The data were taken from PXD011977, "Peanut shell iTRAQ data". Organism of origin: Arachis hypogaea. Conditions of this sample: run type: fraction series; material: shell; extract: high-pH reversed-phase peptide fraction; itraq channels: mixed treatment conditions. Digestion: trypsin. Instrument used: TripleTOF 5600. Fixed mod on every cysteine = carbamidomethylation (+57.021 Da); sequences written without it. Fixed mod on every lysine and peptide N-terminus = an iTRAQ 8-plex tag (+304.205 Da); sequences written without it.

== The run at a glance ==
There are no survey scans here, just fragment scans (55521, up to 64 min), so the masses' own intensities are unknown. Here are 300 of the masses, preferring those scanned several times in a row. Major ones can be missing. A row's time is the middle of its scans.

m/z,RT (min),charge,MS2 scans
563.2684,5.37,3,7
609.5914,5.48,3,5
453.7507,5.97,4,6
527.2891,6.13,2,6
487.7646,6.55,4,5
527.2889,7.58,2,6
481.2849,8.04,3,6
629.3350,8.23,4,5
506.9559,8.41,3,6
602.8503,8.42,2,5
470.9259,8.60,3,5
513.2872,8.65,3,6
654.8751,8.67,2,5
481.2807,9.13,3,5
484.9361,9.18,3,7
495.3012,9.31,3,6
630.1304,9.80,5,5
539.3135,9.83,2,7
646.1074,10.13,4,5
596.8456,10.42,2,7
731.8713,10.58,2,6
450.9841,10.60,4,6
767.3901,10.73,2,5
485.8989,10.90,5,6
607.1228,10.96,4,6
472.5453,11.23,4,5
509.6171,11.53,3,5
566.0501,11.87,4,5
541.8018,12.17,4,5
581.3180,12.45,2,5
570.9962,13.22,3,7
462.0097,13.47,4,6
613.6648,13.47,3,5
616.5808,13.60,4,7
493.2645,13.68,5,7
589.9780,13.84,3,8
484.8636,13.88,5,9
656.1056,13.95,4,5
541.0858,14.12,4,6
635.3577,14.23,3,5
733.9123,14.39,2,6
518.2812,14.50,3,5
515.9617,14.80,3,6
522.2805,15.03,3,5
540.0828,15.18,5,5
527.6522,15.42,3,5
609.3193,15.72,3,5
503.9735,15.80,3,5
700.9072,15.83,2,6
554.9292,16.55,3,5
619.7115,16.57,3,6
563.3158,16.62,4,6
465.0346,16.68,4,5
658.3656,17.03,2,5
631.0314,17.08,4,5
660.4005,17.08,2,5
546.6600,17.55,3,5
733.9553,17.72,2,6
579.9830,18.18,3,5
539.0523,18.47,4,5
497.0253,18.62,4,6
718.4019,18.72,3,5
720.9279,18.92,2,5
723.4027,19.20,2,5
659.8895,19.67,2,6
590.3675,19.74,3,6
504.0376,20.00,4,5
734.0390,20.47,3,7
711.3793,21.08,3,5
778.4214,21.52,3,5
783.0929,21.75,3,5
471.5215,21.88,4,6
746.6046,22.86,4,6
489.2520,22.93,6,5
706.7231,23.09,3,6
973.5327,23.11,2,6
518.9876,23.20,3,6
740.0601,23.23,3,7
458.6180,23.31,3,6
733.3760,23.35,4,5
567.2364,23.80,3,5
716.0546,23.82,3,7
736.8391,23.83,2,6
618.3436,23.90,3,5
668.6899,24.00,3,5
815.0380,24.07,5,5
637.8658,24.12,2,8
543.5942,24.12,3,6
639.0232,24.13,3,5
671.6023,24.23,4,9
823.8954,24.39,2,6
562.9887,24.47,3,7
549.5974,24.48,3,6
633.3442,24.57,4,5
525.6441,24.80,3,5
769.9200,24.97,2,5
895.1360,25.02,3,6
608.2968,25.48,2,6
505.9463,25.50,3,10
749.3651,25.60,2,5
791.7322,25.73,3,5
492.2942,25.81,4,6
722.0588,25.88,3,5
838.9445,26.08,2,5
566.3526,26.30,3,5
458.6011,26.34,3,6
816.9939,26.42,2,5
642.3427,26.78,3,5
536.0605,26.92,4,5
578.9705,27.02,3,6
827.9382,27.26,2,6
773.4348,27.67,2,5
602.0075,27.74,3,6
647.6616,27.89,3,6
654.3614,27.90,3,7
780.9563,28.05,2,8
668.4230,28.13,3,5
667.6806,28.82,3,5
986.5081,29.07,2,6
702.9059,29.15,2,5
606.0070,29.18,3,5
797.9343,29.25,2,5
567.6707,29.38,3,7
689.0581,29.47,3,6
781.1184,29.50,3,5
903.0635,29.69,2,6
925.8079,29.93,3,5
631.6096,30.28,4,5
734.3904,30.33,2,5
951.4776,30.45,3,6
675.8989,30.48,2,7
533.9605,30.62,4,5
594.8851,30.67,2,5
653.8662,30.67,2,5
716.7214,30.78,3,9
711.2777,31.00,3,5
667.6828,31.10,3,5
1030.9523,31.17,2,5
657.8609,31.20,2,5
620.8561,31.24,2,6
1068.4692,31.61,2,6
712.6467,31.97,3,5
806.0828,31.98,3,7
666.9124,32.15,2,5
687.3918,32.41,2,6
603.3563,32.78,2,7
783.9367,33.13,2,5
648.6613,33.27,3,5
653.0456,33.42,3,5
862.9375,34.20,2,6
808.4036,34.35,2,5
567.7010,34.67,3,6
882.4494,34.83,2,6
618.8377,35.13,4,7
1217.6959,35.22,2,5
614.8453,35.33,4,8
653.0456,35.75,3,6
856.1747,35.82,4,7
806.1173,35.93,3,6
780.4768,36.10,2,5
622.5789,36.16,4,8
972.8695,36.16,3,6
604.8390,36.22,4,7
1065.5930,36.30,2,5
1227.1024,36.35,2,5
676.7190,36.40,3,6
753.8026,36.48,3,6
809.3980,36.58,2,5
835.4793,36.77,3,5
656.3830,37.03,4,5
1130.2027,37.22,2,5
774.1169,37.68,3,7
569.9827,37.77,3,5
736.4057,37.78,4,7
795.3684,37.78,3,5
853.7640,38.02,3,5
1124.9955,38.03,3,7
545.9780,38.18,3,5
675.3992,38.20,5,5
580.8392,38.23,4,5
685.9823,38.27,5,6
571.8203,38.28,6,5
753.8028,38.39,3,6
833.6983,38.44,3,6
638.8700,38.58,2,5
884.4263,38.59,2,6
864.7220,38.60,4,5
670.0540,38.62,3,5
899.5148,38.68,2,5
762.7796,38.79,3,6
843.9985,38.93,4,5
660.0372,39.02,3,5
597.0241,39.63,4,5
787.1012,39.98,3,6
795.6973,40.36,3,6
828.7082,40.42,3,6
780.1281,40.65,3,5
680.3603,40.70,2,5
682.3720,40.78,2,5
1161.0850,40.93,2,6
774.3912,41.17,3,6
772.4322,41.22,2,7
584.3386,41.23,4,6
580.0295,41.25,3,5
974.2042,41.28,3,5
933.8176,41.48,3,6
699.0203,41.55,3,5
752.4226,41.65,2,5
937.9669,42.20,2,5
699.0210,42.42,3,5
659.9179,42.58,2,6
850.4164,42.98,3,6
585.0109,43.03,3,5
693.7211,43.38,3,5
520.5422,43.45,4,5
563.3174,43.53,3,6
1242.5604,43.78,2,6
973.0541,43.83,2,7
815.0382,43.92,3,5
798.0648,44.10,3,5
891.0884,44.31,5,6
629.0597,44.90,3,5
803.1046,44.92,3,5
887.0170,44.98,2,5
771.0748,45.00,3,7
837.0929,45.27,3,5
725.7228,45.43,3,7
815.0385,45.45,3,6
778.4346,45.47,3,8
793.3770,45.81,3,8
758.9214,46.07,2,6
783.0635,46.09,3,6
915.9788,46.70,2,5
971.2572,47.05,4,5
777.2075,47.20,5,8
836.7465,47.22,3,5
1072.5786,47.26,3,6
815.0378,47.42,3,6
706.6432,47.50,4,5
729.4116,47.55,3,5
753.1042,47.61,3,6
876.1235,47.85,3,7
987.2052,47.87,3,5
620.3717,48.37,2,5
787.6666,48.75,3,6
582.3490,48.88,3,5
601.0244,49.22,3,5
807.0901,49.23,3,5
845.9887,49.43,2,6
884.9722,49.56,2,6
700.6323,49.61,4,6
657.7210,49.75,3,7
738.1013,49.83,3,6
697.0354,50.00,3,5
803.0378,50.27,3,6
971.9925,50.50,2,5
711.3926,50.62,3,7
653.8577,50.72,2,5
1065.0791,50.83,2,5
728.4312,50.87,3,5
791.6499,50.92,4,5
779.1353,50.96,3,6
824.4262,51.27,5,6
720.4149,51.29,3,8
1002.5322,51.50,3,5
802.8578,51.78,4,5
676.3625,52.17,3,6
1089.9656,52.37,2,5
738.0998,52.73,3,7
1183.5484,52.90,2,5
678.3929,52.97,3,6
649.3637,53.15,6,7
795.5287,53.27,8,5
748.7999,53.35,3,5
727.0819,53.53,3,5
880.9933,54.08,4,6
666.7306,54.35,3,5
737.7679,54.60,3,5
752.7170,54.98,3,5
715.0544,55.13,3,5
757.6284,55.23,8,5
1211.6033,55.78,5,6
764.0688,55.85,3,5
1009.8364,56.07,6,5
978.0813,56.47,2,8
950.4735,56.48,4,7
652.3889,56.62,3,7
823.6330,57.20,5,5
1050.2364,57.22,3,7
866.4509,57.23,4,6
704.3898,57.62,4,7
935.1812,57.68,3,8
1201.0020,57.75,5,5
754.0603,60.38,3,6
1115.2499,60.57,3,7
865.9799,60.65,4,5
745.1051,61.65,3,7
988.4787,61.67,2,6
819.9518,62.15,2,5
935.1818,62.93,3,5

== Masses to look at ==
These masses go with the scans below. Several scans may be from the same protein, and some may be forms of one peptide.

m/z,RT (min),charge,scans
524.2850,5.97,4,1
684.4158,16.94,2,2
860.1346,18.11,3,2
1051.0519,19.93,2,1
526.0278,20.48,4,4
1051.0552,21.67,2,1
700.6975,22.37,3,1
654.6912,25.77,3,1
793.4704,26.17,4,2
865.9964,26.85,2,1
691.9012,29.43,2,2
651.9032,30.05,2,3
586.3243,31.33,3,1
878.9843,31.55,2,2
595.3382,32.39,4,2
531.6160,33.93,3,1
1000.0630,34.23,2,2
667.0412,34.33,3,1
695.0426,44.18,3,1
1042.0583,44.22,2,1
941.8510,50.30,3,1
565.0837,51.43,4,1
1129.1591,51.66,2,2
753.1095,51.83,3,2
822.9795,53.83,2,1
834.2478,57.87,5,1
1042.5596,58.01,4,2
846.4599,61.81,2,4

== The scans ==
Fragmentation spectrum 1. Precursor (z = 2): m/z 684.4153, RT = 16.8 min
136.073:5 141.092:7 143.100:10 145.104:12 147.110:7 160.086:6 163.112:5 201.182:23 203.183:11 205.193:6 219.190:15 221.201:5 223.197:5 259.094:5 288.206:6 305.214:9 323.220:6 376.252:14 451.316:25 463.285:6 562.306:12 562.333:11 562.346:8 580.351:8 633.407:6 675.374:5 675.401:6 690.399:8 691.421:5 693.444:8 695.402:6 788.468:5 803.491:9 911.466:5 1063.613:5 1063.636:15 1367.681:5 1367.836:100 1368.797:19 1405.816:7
Peptide: AADLLEK, fair, 80% or another sequence or form, speculative, 20%
Protein: aldehyde dehydrogenase (NAD(+)) (Ahy_B03g062736, A0A444ZVP7), if the peptide is right
Explained peaks: [(305.214, "cleaved tag"), (376.252, "b1+"), (451.316, "y1+"), (562.306, "b3+"), (562.346, "y2-H2O+"), (580.351, "y2+"), (675.401, "b4+"), (693.444, "y3+"), (788.468, "b5+"), (1367.836, "p+")]

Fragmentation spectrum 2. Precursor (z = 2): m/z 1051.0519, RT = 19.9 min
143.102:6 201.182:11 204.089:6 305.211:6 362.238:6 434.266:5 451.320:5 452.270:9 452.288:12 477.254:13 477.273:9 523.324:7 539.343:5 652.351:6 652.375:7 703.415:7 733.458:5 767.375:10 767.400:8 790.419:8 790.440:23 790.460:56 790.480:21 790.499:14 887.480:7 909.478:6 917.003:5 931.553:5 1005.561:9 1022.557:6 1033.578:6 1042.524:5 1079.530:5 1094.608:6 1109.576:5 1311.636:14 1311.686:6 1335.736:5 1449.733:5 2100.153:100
Peptide: FAEDAALSSN[Deamidated]GPPPPAVR, fair, 80% or another sequence or form, speculative, 20%
Protein: ACT domain-containing protein (Ahy_A03g010705, A0A445DN93), if the peptide is right
Explained peaks: [(452.288, "b1+"), (523.324, "b2+"), (652.351, "b3+"), (767.400, "b4+"), (790.460, "y8+"), (909.478, "b6+"), (1022.557, "b7+"), (1042.524, "p-NH3++"), (1079.530, "y11+"), (1109.576, "b8+"), (1311.636, "b10+"), (1449.733, "y15+")]

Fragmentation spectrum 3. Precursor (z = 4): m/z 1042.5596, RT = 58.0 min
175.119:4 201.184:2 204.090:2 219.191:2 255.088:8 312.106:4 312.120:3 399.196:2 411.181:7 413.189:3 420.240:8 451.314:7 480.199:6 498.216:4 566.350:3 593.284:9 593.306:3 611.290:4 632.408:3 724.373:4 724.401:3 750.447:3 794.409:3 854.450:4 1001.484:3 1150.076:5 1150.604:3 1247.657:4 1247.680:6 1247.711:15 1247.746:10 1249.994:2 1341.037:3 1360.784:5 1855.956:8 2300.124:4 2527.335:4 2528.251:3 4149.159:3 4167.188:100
Peptide: DIVLALATNRPGDLDSAVADRIDEVLEFPLPGEGER, tentative, 60% or another sequence or form, tentative, 40%
Protein: AAA+ ATPase domain-containing protein (Ahy_B03g067605, A0A445A7B0), if the peptide is right
Explained peaks: [(175.119, "y1+"), (420.240, "b1+"), (1150.076, "y21++"), (1249.994, "y35+++"), (1855.956, "y16+"), (4167.188, "p+")]

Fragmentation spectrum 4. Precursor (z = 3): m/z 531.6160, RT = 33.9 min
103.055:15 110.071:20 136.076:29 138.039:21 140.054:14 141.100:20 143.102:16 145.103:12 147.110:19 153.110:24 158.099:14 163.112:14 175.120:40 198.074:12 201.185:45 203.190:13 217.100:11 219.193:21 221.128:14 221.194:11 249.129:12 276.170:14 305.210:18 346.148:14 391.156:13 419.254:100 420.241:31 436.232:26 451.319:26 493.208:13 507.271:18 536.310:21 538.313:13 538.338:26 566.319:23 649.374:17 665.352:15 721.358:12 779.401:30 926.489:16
Peptide: NFTFNEFITR, firm, 99%
Protein: Fe2OG dioxygenase domain-containing protein (Ahy_B01g051964, A0A445ANF3)
Explained peaks: [(175.120, "y1+"), (276.170, "y2+"), (305.210, "cleaved tag"), (419.254, "b1+"), (536.310, "y4+"), (538.338, "a2+"), (566.319, "b2+"), (665.352, "y5+"), (779.401, "y6+"), (926.489, "y7+")]

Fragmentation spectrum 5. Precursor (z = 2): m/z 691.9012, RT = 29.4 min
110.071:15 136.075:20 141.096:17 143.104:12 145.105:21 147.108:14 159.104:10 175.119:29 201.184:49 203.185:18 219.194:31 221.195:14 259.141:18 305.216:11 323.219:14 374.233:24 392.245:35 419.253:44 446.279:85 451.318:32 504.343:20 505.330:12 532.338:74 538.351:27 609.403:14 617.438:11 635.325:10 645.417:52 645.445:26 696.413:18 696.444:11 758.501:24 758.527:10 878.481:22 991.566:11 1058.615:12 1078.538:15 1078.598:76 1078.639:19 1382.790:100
Peptide: SIFGIDGITR, good, 90%
Protein: NifU-like protein 4 (Ahy_B09g099534, A0A444XU50)
Explained peaks: [(175.119, "y1+"), (259.141, "y2-NH3+"), (305.216, "cleaved tag"), (392.245, "b1+"), (446.279, "y4+"), (505.330, "b2+"), (878.481, "y8+"), (991.566, "y9+")]

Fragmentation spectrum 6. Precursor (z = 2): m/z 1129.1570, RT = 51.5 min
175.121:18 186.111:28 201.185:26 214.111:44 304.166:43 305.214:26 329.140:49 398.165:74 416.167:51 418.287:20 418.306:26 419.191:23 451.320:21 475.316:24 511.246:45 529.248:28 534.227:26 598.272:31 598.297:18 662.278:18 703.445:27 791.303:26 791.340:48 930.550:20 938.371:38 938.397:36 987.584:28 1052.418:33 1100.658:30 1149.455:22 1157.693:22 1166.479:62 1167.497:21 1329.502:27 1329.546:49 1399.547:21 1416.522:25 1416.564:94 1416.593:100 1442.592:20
Peptide: LGVEVQGLPFFDTVK, good, 90%
Protein: a variant or close relative of Glycine cleavage system P protein (Ahy_B06g085827, A0A444YVR3)
Explained peaks: [(305.214, "cleaved tag"), (451.320, "y1+"), (475.316, "b2+"), (930.550, "b6+"), (987.584, "b7+"), (1100.658, "b8+")]

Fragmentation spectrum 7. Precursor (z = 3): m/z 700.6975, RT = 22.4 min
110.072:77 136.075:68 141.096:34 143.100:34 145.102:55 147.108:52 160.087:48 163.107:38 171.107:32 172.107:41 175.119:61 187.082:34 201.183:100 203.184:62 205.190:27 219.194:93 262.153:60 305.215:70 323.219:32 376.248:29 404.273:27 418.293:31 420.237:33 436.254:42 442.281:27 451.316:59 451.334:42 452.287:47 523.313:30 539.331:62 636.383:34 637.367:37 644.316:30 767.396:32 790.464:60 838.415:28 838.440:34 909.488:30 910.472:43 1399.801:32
Peptide: FAEDAALSSNGPPPPAVR, good, 90%
Protein: ACT domain-containing protein (Ahy_A03g010705, A0A445DN93)
Explained peaks: [(175.119, "y1+"), (305.215, "cleaved tag"), (442.281, "y4+"), (452.287, "b1+"), (523.313, "b2+"), (539.331, "y5+"), (636.383, "y6+"), (767.396, "b4+"), (790.464, "y8+"), (838.415, "b5+")]

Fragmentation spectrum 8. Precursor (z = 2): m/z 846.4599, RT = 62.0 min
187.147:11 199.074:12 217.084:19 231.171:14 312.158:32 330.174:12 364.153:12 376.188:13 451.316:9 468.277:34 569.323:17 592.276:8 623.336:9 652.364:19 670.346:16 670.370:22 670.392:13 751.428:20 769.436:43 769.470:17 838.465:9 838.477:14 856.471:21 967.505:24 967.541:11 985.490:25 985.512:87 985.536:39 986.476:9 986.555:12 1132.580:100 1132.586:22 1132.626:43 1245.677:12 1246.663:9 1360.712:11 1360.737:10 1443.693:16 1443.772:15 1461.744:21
Peptide: YTTVSEFLDTLV, firm, 99%
Protein: NmrA-like domain-containing protein (Ahy_B03g068101, A0A445A8N6)
Explained peaks: [(217.084, "int. SE"), (231.171, "y2+"), (364.153, "int. SEF"), (376.188, "int. FLD"), (468.277, "b1+"), (569.323, "b2+"), (652.364, "b3-H2O+"), (670.370, "b3+"), (751.428, "b4-H2O+"), (769.436, "b4+"), (838.465, "b5-H2O+"), (856.471, "b5+"), (967.505, "b6-H2O+"), (985.512, "b6+"), (1132.580, "b7+"), (1245.677, "b8+"), (1360.712, "b9+"), (1461.744, "b10+")]

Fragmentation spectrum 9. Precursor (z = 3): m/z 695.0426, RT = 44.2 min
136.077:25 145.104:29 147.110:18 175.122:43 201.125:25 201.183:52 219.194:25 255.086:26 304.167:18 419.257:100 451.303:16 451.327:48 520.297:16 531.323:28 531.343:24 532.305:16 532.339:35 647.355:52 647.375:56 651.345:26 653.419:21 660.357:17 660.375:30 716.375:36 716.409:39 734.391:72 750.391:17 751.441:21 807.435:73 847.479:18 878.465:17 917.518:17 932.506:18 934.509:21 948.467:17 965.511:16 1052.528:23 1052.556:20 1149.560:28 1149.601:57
Peptide: NIDSLSPSSAFEALTAR, firm, 99%
Protein: NAD(+) diphosphatase (Ahy_B10g100660, A0A444WXE9)
Explained peaks: [(175.122, "y1+"), (201.125, "int. SL"), (419.257, "b1+"), (531.323, "y5+"), (532.339, "b2+"), (647.375, "b3+"), (660.375, "y6+"), (716.375, "b4-H2O+"), (734.391, "b4+"), (807.435, "y7+"), (847.479, "b5+"), (878.465, "y8+"), (934.509, "b6+"), (948.467, "y9-NH3+"), (965.511, "y9+"), (1052.528, "y10+"), (1149.601, "y11+")]

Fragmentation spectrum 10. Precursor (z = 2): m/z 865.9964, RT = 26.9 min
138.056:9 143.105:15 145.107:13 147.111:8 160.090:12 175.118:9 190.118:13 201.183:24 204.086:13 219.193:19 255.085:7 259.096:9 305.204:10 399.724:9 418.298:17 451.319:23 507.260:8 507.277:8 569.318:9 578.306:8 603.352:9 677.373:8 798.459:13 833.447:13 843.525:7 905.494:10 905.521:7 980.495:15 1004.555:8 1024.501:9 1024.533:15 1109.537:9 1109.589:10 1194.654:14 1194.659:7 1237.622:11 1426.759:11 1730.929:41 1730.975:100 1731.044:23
Peptide: SN[Deamidated]AVVEVFEK, fair, 80% or another sequence or form, speculative, 20%
Protein: Probable 6-phosphogluconolactonase (Ahy_B09g098674, A0A444XRV6), if the peptide is right
Explained peaks: [(451.319, "y1+"), (507.277, "b2+"), (578.306, "b3+"), (677.373, "b4+"), (905.494, "b6+"), (1004.555, "b7+"), (1730.975, "p+")]

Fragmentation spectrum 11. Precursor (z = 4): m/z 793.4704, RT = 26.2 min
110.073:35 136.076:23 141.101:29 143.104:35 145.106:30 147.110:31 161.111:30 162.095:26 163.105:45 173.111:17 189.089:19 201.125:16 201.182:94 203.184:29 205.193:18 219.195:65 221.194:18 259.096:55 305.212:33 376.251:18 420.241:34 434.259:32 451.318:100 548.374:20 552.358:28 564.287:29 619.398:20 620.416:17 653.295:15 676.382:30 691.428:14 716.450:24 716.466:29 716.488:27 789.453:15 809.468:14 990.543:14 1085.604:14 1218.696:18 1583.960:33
Peptide: unidentified

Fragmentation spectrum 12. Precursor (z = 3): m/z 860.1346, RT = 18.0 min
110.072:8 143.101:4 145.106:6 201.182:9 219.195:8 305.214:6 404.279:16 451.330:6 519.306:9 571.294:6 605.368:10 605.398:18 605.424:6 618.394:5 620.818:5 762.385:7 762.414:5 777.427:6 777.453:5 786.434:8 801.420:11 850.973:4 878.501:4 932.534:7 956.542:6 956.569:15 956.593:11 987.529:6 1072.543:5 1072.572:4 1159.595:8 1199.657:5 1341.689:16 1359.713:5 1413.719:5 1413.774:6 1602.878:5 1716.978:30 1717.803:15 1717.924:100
Peptide: VVDTSEHSVTIEVTGDPGK, good, 90%
Protein: ACT domain-containing protein (Ahy_A03g010705, A0A445DN93)
Explained peaks: [(110.072, "imm. H"), (305.214, "cleaved tag"), (404.279, "b1+"), (451.330, "y1+"), (571.294, "b8-H2O++"), (605.398, "y3+"), (620.818, "b9-H2O++"), (777.453, "y5+"), (801.420, "b12++"), (850.973, "b13++"), (878.501, "y6+"), (1072.572, "b7+"), (1159.595, "b8+"), (1341.689, "b10-H2O+"), (1359.713, "b10+")]

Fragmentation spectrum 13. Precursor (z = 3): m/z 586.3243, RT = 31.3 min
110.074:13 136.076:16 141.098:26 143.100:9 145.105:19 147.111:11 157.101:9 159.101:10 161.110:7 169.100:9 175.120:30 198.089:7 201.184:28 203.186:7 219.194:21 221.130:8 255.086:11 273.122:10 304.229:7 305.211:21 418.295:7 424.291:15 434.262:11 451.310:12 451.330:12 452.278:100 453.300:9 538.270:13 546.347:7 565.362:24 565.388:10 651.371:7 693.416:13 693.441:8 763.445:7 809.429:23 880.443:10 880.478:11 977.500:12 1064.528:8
Peptide: FIQSPAGTLTFDR, firm, 99%
Protein: Purple acid phosphatase (Ahy_A03g011025, A0A445DPC3)
Explained peaks: [(175.120, "y1+"), (273.122, "y2-NH3+"), (305.211, "cleaved tag"), (424.291, "a1+"), (452.278, "b1+"), (538.270, "y4+"), (565.362, "b2+"), (693.416, "b3+"), (809.429, "y7+"), (880.443, "y8+"), (977.500, "y9+"), (1064.528, "y10+")]

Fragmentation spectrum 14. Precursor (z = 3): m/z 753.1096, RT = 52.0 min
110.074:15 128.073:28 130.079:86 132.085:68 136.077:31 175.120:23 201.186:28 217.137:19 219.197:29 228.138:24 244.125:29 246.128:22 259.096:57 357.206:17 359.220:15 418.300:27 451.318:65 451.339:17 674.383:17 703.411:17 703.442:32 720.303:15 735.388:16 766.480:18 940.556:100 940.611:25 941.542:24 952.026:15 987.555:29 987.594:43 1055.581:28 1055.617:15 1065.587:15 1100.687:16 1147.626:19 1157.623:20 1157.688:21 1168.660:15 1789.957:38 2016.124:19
Peptide: LGVEVQGLPFFDTVK, good, 90%
Protein: a variant or close relative of Glycine cleavage system P protein (Ahy_B06g085827, A0A444YVR3)
Explained peaks: [(418.300, "b1+"), (451.318, "y1+"), (703.442, "b4+"), (987.594, "b7+"), (1789.957, "b14-NH3+")]

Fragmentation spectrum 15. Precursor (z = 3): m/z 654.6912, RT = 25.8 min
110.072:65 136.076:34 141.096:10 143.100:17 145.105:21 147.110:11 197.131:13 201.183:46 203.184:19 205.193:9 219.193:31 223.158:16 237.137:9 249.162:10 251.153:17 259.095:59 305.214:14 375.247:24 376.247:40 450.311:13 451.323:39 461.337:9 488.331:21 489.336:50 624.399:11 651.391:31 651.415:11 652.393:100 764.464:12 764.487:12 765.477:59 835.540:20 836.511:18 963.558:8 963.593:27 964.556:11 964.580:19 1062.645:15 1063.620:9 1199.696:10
Peptide: GFCTVEEAIEAK, fair, 70% or another sequence or form, speculative, 30%
Protein: Lipoxygenase (Ahy_A03g016671, A0A445E402), if the peptide is right
Explained peaks: [(305.214, "cleaved tag"), (451.323, "y1+"), (651.391, "y3+"), (764.487, "y4+"), (964.556, "y6+")]

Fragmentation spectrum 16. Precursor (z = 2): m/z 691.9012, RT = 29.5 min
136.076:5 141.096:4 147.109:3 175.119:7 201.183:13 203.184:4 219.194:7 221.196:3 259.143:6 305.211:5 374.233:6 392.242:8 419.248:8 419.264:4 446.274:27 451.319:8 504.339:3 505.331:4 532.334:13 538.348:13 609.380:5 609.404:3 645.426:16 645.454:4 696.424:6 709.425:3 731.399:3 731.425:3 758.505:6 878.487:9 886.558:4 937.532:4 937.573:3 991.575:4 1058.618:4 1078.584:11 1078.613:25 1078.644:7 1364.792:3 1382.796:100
The same precursor as scan 5 and at about the same time. Shared peaks include scan 5's b1+, b2+, y1+, y4+, y8+ and y9+.
Peptide: SIFGIDGITR, firm, 99%
Protein: NifU-like protein 4 (Ahy_B09g099534, A0A444XU50)
Explained peaks: [(175.119, "y1+"), (259.143, "y2-NH3+"), (305.211, "cleaved tag"), (392.242, "b1+"), (446.274, "y4+"), (505.331, "b2+"), (709.425, "b4+"), (731.399, "y7+"), (878.487, "y8+"), (937.532, "b6+"), (991.575, "y9+"), (1382.796, "p+")]

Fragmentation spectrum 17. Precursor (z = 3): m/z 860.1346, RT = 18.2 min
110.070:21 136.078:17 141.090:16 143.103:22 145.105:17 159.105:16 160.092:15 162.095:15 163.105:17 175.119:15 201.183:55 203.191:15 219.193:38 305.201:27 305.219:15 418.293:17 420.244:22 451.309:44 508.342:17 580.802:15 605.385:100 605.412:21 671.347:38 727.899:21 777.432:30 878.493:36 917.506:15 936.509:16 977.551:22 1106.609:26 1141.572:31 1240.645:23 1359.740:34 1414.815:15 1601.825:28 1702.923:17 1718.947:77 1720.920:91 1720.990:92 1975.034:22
Peptide: VVDTSEHSVTIEVTGDPGK, good, 90%
Protein: ACT domain-containing protein (Ahy_A03g010705, A0A445DN93)
Explained peaks: [(110.070, "imm. H"), (451.309, "y1+"), (508.342, "y2+"), (605.385, "y3+"), (671.347, "b10-H2O++"), (727.899, "b11-H2O++"), (777.432, "y5+"), (878.493, "y6+"), (917.506, "b6-H2O+"), (977.551, "y7+"), (1106.609, "y8+"), (1141.572, "b8-H2O+"), (1240.645, "b9-H2O+"), (1601.825, "b12+")]

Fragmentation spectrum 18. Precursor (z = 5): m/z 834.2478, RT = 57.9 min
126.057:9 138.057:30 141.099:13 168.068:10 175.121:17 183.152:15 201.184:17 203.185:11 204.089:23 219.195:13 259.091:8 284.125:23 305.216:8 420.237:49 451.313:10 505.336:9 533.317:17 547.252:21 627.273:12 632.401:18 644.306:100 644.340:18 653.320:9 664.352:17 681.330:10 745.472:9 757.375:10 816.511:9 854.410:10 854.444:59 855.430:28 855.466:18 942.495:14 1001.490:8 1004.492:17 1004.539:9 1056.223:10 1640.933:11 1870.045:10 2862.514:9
Peptide: DIVLALATNRPGDLDSAVADRIDEVLEFPLPGEGER, good, 90%
Protein: AAA+ ATPase domain-containing protein (Ahy_B03g067605, A0A445A7B0)
Explained peaks: [(175.121, "y1+"), (284.125, "int. PGE"), (420.237, "b1+"), (505.336, "a2+"), (533.317, "b2+"), (547.252, "y5+"), (627.273, "y6-NH3+"), (632.401, "b3+"), (644.306, "y6+"), (745.472, "b4+"), (757.375, "y7+"), (816.511, "b5+"), (854.444, "y8+"), (942.495, "b24+++"), (1001.490, "y9+"), (1056.223, "b27+++"), (1640.933, "b13+")]

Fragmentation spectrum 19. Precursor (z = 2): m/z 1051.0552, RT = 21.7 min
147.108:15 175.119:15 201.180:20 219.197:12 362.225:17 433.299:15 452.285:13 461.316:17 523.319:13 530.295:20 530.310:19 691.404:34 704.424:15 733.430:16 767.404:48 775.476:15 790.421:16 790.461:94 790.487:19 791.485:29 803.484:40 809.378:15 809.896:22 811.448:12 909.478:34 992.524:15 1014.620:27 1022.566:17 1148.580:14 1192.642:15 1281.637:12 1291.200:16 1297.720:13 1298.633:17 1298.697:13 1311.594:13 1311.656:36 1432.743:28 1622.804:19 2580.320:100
Relative to scan 7, this peptide measures about 1.03 Da heavier. The peaks in common include that scan's b1+, b2+, b4+, y1+ and y8+.
Peptide: FAEDAALSSN[Deamidated]GPPPPAVR, good, 90%
Protein: ACT domain-containing protein (Ahy_A03g010705, A0A445DN93)
Explained peaks: [(175.119, "y1+"), (452.285, "b1+"), (523.319, "b2+"), (733.430, "y7+"), (767.404, "b4+"), (790.461, "y8+"), (909.478, "b6+"), (992.524, "y10+"), (1022.566, "b7+"), (1192.642, "y12+"), (1311.656, "b10+"), (1432.743, "y15-NH3+")]

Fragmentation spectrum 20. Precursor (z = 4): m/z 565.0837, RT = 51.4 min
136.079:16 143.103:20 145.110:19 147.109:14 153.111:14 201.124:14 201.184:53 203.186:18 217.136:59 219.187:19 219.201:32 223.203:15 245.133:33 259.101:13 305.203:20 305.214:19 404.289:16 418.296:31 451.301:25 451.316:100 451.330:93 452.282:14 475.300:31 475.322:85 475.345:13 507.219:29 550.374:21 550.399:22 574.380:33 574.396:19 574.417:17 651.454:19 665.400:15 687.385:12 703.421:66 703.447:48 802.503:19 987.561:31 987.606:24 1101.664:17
Peptide: LGVEVQGLPFFDTVK, firm, 99%
Protein: a variant or close relative of Glycine cleavage system P protein (Ahy_B06g085827, A0A444YVR3)
Explained peaks: [(418.296, "b1+"), (451.316, "y1+"), (475.322, "b2+"), (507.219, "int. PFFD"), (550.374, "y2+"), (574.380, "b3+"), (703.421, "b4+"), (802.503, "b5+"), (987.561, "b7+")]

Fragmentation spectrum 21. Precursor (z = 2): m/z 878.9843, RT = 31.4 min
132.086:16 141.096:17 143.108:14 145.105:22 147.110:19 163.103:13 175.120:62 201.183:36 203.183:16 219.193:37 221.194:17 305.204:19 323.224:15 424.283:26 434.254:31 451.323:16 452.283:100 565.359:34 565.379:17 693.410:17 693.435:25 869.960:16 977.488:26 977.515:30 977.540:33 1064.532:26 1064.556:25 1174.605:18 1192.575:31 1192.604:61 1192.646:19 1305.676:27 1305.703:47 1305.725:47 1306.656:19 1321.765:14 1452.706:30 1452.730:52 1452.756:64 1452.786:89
The same neutral mass as scan 13, in a different charge state and at about the same time. The peaks in common include that scan's b1+, b2+, y1+, y9+ and y10+.
Peptide: FIQSPAGTLTFDR, good, 90%
Protein: Purple acid phosphatase (Ahy_A03g011025, A0A445DPC3)
Explained peaks: [(175.120, "y1+"), (424.283, "a1+"), (452.283, "b1+"), (565.359, "b2+"), (693.435, "b3+"), (869.960, "p-H2O++"), (977.515, "y9+"), (1064.532, "y10+"), (1174.605, "y11-H2O+"), (1192.604, "y11+"), (1305.676, "y12+")]

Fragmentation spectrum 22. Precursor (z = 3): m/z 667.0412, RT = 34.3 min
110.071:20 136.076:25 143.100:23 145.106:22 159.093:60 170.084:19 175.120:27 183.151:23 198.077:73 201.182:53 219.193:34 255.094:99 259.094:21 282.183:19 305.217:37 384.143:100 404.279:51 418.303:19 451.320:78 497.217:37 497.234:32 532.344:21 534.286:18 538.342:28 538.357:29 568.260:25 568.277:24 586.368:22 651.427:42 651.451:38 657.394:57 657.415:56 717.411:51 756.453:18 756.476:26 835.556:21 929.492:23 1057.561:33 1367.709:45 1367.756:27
Peptide: VQANPDQWVAAVQLR, firm, 99%
Protein: 60S ribosomal export protein NMD3 (Ahy_B03g062945, A0A444ZVS1)
Explained peaks: [(159.093, "imm. W"), (175.120, "y1+"), (404.279, "b1+"), (532.344, "b2+"), (586.368, "y5+"), (657.415, "y6+"), (717.411, "b4+"), (756.476, "y7+"), (929.492, "b6+"), (1057.561, "b7+")]

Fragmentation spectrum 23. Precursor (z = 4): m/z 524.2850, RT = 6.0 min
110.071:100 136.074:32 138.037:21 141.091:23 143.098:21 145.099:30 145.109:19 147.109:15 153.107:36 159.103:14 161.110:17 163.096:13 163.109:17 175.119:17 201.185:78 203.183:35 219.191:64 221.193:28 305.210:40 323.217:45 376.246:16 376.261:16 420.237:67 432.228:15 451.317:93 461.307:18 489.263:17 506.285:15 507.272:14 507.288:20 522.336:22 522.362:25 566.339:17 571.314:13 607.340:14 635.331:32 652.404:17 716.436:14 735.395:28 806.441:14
Peptide: DSQAM[Oxidation]GNLAVAGHAK, good, 90%
Protein: NAD(+) diphosphatase (Ahy_B10g100660, A0A444WXE9)
Explained peaks: [(110.071, "imm. H"), (305.210, "cleaved tag"), (420.237, "b1+"), (451.317, "y1+"), (489.263, "b2-H2O+"), (507.272, "b2+"), (607.340, "a3+"), (635.331, "b3+"), (716.436, "y4+")]

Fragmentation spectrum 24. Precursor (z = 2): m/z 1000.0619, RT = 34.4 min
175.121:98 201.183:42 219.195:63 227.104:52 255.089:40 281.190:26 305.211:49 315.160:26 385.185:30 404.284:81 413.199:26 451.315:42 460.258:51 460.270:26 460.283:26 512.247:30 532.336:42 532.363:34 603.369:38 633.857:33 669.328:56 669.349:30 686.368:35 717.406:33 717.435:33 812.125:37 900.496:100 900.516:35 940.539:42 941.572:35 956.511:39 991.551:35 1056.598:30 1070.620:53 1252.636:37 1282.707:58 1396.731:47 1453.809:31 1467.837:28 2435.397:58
The same neutral mass as scan 22, in a different charge state and at about the same time. Recurring here: that scan's b1+, b2+, b4+ and y1+.
Peptide: VQANPDQWVAAVQLR, good, 90%
Protein: 60S ribosomal export protein NMD3 (Ahy_B03g062945, A0A444ZVS1)
Explained peaks: [(175.121, "y1+"), (305.211, "cleaved tag"), (404.284, "b1+"), (532.336, "b2+"), (603.369, "b3+"), (717.406, "b4+"), (991.551, "p-NH3++"), (1070.620, "y9+"), (1282.707, "y11+"), (1396.731, "y12+")]

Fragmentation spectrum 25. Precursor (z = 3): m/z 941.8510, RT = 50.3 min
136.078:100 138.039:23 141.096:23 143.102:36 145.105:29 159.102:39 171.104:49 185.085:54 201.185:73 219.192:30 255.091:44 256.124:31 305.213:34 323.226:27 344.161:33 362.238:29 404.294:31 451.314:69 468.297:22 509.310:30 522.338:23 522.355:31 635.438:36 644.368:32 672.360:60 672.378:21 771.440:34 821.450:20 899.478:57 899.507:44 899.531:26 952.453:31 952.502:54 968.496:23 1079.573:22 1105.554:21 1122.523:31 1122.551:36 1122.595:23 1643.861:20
Peptide: GFYVQPTVFSNVEDGMLIAK, good, 90%
Protein: aldehyde dehydrogenase (NAD(+)) (Ahy_B03g062736, A0A444ZVP7)
Explained peaks: [(136.078, "imm. Y"), (305.213, "cleaved tag"), (362.238, "b1+"), (451.314, "y1+"), (509.310, "b2+"), (522.355, "y2+"), (635.438, "y3+"), (644.368, "a3+"), (672.360, "b3+"), (771.440, "b4+"), (899.507, "b5+"), (1079.573, "b7-H2O+"), (1643.861, "b12+")]

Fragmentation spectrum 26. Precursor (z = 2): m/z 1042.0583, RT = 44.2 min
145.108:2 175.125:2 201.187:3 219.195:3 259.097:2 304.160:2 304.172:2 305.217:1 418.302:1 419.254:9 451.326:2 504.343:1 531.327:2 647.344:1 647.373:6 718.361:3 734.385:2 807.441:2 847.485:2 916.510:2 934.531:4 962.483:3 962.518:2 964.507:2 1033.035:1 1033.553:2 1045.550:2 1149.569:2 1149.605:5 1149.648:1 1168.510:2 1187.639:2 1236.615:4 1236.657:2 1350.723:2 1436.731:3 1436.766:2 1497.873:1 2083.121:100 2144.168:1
Same neutral mass as scan 9, in a different charge state and at about the same time. Recurring here: scan 9's b1+, b3+, b4+, b5+, y5+, y7+ and y11+.
Peptide: NIDSLSPSSAFEALTAR, good, 90%
Protein: NAD(+) diphosphatase (Ahy_B10g100660, A0A444WXE9)
Explained peaks: [(419.254, "b1+"), (504.343, "a2+"), (531.327, "y5+"), (647.373, "b3+"), (734.385, "b4+"), (807.441, "y7+"), (847.485, "b5+"), (916.510, "b6-H2O+"), (934.531, "b6+"), (1033.035, "p-H2O++"), (1033.553, "p-NH3++"), (1149.605, "y11+"), (1187.639, "b9-H2O+"), (1236.615, "y12+"), (1436.731, "y14+")]

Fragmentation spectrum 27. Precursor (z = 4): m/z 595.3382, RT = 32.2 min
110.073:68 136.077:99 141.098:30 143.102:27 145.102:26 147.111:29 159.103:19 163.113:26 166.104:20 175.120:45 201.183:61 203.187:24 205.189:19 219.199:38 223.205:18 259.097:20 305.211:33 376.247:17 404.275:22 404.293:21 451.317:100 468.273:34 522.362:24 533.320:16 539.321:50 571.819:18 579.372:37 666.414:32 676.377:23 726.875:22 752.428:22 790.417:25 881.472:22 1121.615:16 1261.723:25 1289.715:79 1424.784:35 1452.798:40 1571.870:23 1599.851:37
Peptide: VELDRPGAFYFISGAK, firm, 99%
Protein: Phytocyanin domain-containing protein (Ahy_B10g104623, A0A444X5Z5)
Explained peaks: [(136.077, "imm. Y"), (305.211, "cleaved tag"), (404.275, "b1+"), (451.317, "y1+"), (522.362, "y2+"), (533.320, "b2+"), (571.819, "b8++"), (579.372, "y3+"), (666.414, "y4+"), (1261.723, "a9+"), (1289.715, "b9+"), (1424.784, "a10+"), (1452.798, "b10+"), (1599.851, "b11+")]

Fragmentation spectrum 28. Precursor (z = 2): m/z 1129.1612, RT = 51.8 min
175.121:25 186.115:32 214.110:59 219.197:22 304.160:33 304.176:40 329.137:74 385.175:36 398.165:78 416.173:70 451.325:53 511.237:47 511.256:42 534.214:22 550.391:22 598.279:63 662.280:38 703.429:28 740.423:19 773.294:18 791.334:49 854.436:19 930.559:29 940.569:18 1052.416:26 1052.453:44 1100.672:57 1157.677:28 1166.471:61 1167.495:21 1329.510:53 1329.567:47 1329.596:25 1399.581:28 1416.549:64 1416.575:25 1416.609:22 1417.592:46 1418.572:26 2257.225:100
The same precursor as scan 6 and at about the same time. The peaks in common include scan 6's b6+, b8+ and y1+.
Peptide: LGVEVQGLPFFDTVK, good, 90%
Protein: a variant or close relative of Glycine cleavage system P protein (Ahy_B06g085827, A0A444YVR3)
Explained peaks: [(451.325, "y1+"), (550.391, "y2+"), (703.429, "b4+"), (930.559, "b6+"), (1100.672, "b8+"), (1157.677, "y7+")]

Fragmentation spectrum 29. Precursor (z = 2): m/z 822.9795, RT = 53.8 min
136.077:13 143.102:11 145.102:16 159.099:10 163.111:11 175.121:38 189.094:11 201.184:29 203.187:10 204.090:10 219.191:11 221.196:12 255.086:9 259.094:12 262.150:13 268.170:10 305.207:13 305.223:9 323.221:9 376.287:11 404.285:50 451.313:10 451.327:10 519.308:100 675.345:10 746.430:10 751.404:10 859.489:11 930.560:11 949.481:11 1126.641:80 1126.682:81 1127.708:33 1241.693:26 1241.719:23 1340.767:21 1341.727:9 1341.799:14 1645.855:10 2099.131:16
Peptide: VDPVAIMLVIDR, good, 90%
Protein: NAD(+) diphosphatase (Ahy_B10g100660, A0A444WXE9)
Explained peaks: [(175.121, "y1+"), (268.170, "int. PVA"), (376.287, "a1+"), (404.285, "b1+"), (519.308, "b2+"), (746.430, "y6+"), (930.560, "y8+"), (1126.682, "y10+"), (1241.693, "y11+")]

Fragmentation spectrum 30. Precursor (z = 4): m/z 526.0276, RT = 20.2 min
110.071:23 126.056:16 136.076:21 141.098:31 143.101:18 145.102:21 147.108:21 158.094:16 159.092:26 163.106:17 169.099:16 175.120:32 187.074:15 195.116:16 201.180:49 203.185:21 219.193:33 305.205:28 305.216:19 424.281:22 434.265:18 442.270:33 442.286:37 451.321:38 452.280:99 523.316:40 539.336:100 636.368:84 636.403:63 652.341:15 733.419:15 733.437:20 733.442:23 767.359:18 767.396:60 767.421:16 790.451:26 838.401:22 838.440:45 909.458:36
Same neutral mass as scan 19, in a different charge state. Shared peaks include scan 19's b1+, b2+, b4+, b6+, y1+, y7+ and y8+.
Peptide: FAEDAALSSN[Deamidated]GPPPPAVR, good, 85% or another sequence or form, speculative, 15%
Protein: ACT domain-containing protein (Ahy_A03g010705, A0A445DN93)
Explained peaks: [(158.094, "y1-NH3+"), (169.099, "int. PA"), (175.120, "y1+"), (424.281, "a1+"), (442.270, "y4+"), (452.280, "b1+"), (523.316, "b2+"), (539.336, "y5+"), (733.437, "y7+"), (767.396, "b4+"), (790.451, "y8+"), (838.440, "b5+"), (909.458, "b6+")]

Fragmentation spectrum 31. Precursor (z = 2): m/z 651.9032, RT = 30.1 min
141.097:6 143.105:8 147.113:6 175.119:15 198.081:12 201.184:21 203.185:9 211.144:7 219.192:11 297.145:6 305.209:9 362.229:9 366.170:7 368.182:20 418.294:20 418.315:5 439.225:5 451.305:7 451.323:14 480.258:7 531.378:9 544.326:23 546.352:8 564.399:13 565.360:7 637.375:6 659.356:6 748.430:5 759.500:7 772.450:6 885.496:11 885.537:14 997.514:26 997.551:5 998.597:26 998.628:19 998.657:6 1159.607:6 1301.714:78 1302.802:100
Peptide: LLLDLQQR, good, 90%
Protein: Rhodanese domain-containing protein (Ahy_B03g068331, A0A445A9D2)
Explained peaks: [(175.119, "y1+"), (418.294, "b1+"), (531.378, "b2+"), (544.326, "y4+"), (659.356, "y5+"), (759.500, "b4+"), (772.450, "y6+"), (885.537, "y7+")]

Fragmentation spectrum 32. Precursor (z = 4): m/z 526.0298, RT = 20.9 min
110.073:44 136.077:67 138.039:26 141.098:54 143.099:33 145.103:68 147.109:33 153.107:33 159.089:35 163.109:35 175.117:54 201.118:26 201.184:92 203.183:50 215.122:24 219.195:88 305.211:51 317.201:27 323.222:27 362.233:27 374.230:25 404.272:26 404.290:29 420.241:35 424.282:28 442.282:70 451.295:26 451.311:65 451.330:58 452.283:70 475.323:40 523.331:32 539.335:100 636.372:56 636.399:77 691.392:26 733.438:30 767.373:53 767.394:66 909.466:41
The same neutral mass as scan 19, at another charge. The peaks in common include that scan's b1+, b4+, b6+, y1+ and y7+.
Peptide: FAEDAALSSN[Deamidated]GPPPPAVR, fair, 75% or FAEDAALSSNGPPPPAVR selected as M+1, speculative, 15%
Deamidation and a 13C precursor both add about 1 Da.
Protein: ACT domain-containing protein (Ahy_A03g010705, A0A445DN93)
Explained peaks (first sequence): [(175.117, "y1+"), (424.282, "a1+"), (442.282, "y4+"), (452.283, "b1+"), (539.335, "y5+"), (636.372, "y6+"), (733.438, "y7+"), (767.394, "b4+"), (909.466, "b6+")]

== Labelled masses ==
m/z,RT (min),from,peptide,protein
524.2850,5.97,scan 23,DSQAM[Oxidation]GNLAVAGHAK,NAD(+) diphosphatase (A0A444WXE9)
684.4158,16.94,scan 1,AADLLEK (uncertain),"aldehyde dehydrogenase (NAD(+)) (A0A444ZVP7), if the peptide is right"
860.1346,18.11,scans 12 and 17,VVDTSEHSVTIEVTGDPGK,ACT domain-containing protein (A0A445DN93)
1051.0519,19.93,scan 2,FAEDAALSSN[Deamidated]GPPPPAVR (uncertain),"ACT domain-containing protein (A0A445DN93), if the peptide is right"
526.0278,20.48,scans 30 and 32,FAEDAALSSN[Deamidated]GPPPPAVR,ACT domain-containing protein (A0A445DN93)
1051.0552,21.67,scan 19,FAEDAALSSN[Deamidated]GPPPPAVR,ACT domain-containing protein (A0A445DN93)
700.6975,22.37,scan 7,FAEDAALSSNGPPPPAVR,ACT domain-containing protein (A0A445DN93)
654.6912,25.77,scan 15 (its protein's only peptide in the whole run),GFCTVEEAIEAK (uncertain),"Lipoxygenase (A0A445E402), if the peptide is right (rests on one peptide)"
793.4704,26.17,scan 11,no label,-
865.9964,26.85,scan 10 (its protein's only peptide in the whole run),SN[Deamidated]AVVEVFEK (uncertain),"Probable 6-phosphogluconolactonase (A0A444XRV6), if the peptide is right (rests on one peptide)"
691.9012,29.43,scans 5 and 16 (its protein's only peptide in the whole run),SIFGIDGITR,NifU-like protein 4 (A0A444XU50) (rests on one peptide)
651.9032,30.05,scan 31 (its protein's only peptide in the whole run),LLLDLQQR,Rhodanese domain-containing protein (A0A445A9D2) (rests on one peptide)
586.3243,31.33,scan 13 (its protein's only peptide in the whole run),FIQSPAGTLTFDR,Purple acid phosphatase (A0A445DPC3) (rests on one peptide)
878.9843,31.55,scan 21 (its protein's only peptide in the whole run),FIQSPAGTLTFDR,Purple acid phosphatase (A0A445DPC3) (rests on one peptide)
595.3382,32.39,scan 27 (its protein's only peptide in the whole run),VELDRPGAFYFISGAK,Phytocyanin domain-containing protein (A0A444X5Z5) (rests on one peptide)
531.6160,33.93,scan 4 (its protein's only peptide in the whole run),NFTFNEFITR,Fe2OG dioxygenase domain-containing protein (A0A445ANF3) (rests on one peptide)
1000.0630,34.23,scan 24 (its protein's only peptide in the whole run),VQANPDQWVAAVQLR,60S ribosomal export protein NMD3 (A0A444ZVS1) (rests on one peptide)
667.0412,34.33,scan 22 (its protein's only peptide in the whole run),VQANPDQWVAAVQLR,60S ribosomal export protein NMD3 (A0A444ZVS1) (rests on one peptide)
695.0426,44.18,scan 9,NIDSLSPSSAFEALTAR,NAD(+) diphosphatase (A0A444WXE9)
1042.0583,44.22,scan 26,NIDSLSPSSAFEALTAR,NAD(+) diphosphatase (A0A444WXE9)
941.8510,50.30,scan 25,GFYVQPTVFSNVEDGMLIAK,aldehyde dehydrogenase (NAD(+)) (A0A444ZVP7)
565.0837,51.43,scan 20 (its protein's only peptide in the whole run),LGVEVQGLPFFDTVK,a variant or close relative of Glycine cleavage system P protein (A0A444YVR3) (rests on one peptide)
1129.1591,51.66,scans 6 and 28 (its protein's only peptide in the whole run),LGVEVQGLPFFDTVK,a variant or close relative of Glycine cleavage system P protein (A0A444YVR3) (rests on one peptide)
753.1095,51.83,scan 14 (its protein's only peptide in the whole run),LGVEVQGLPFFDTVK,a variant or close relative of Glycine cleavage system P protein (A0A444YVR3) (rests on one peptide)
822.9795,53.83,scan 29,VDPVAIMLVIDR,NAD(+) diphosphatase (A0A444WXE9)
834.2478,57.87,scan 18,DIVLALATNRPGDLDSAVADRIDEVLEFPLPGEGER,AAA+ ATPase domain-containing protein (A0A445A7B0)
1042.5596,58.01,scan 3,DIVLALATNRPGDLDSAVADRIDEVLEFPLPGEGER (uncertain),"AAA+ ATPase domain-containing protein (A0A445A7B0), if the peptide is right"
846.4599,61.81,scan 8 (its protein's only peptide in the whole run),YTTVSEFLDTLV,NmrA-like domain-containing protein (A0A445A8N6) (rests on one peptide)

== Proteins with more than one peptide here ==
- Scans 7, 12, 17, 19, 30 and 32: 2 peptides of ACT domain-containing protein (Ahy_A03g010705, A0A445DN93). These scans cover residues 59-76 and 207-225 of its 502 residues. Scan 2 may belong here too.
- Scans 9, 23, 26 and 29: 3 peptides of NAD(+) diphosphatase (Ahy_B10g100660, A0A444WXE9). These scans cover residues 73-89, 199-213 and 256-267 of its 451 residues.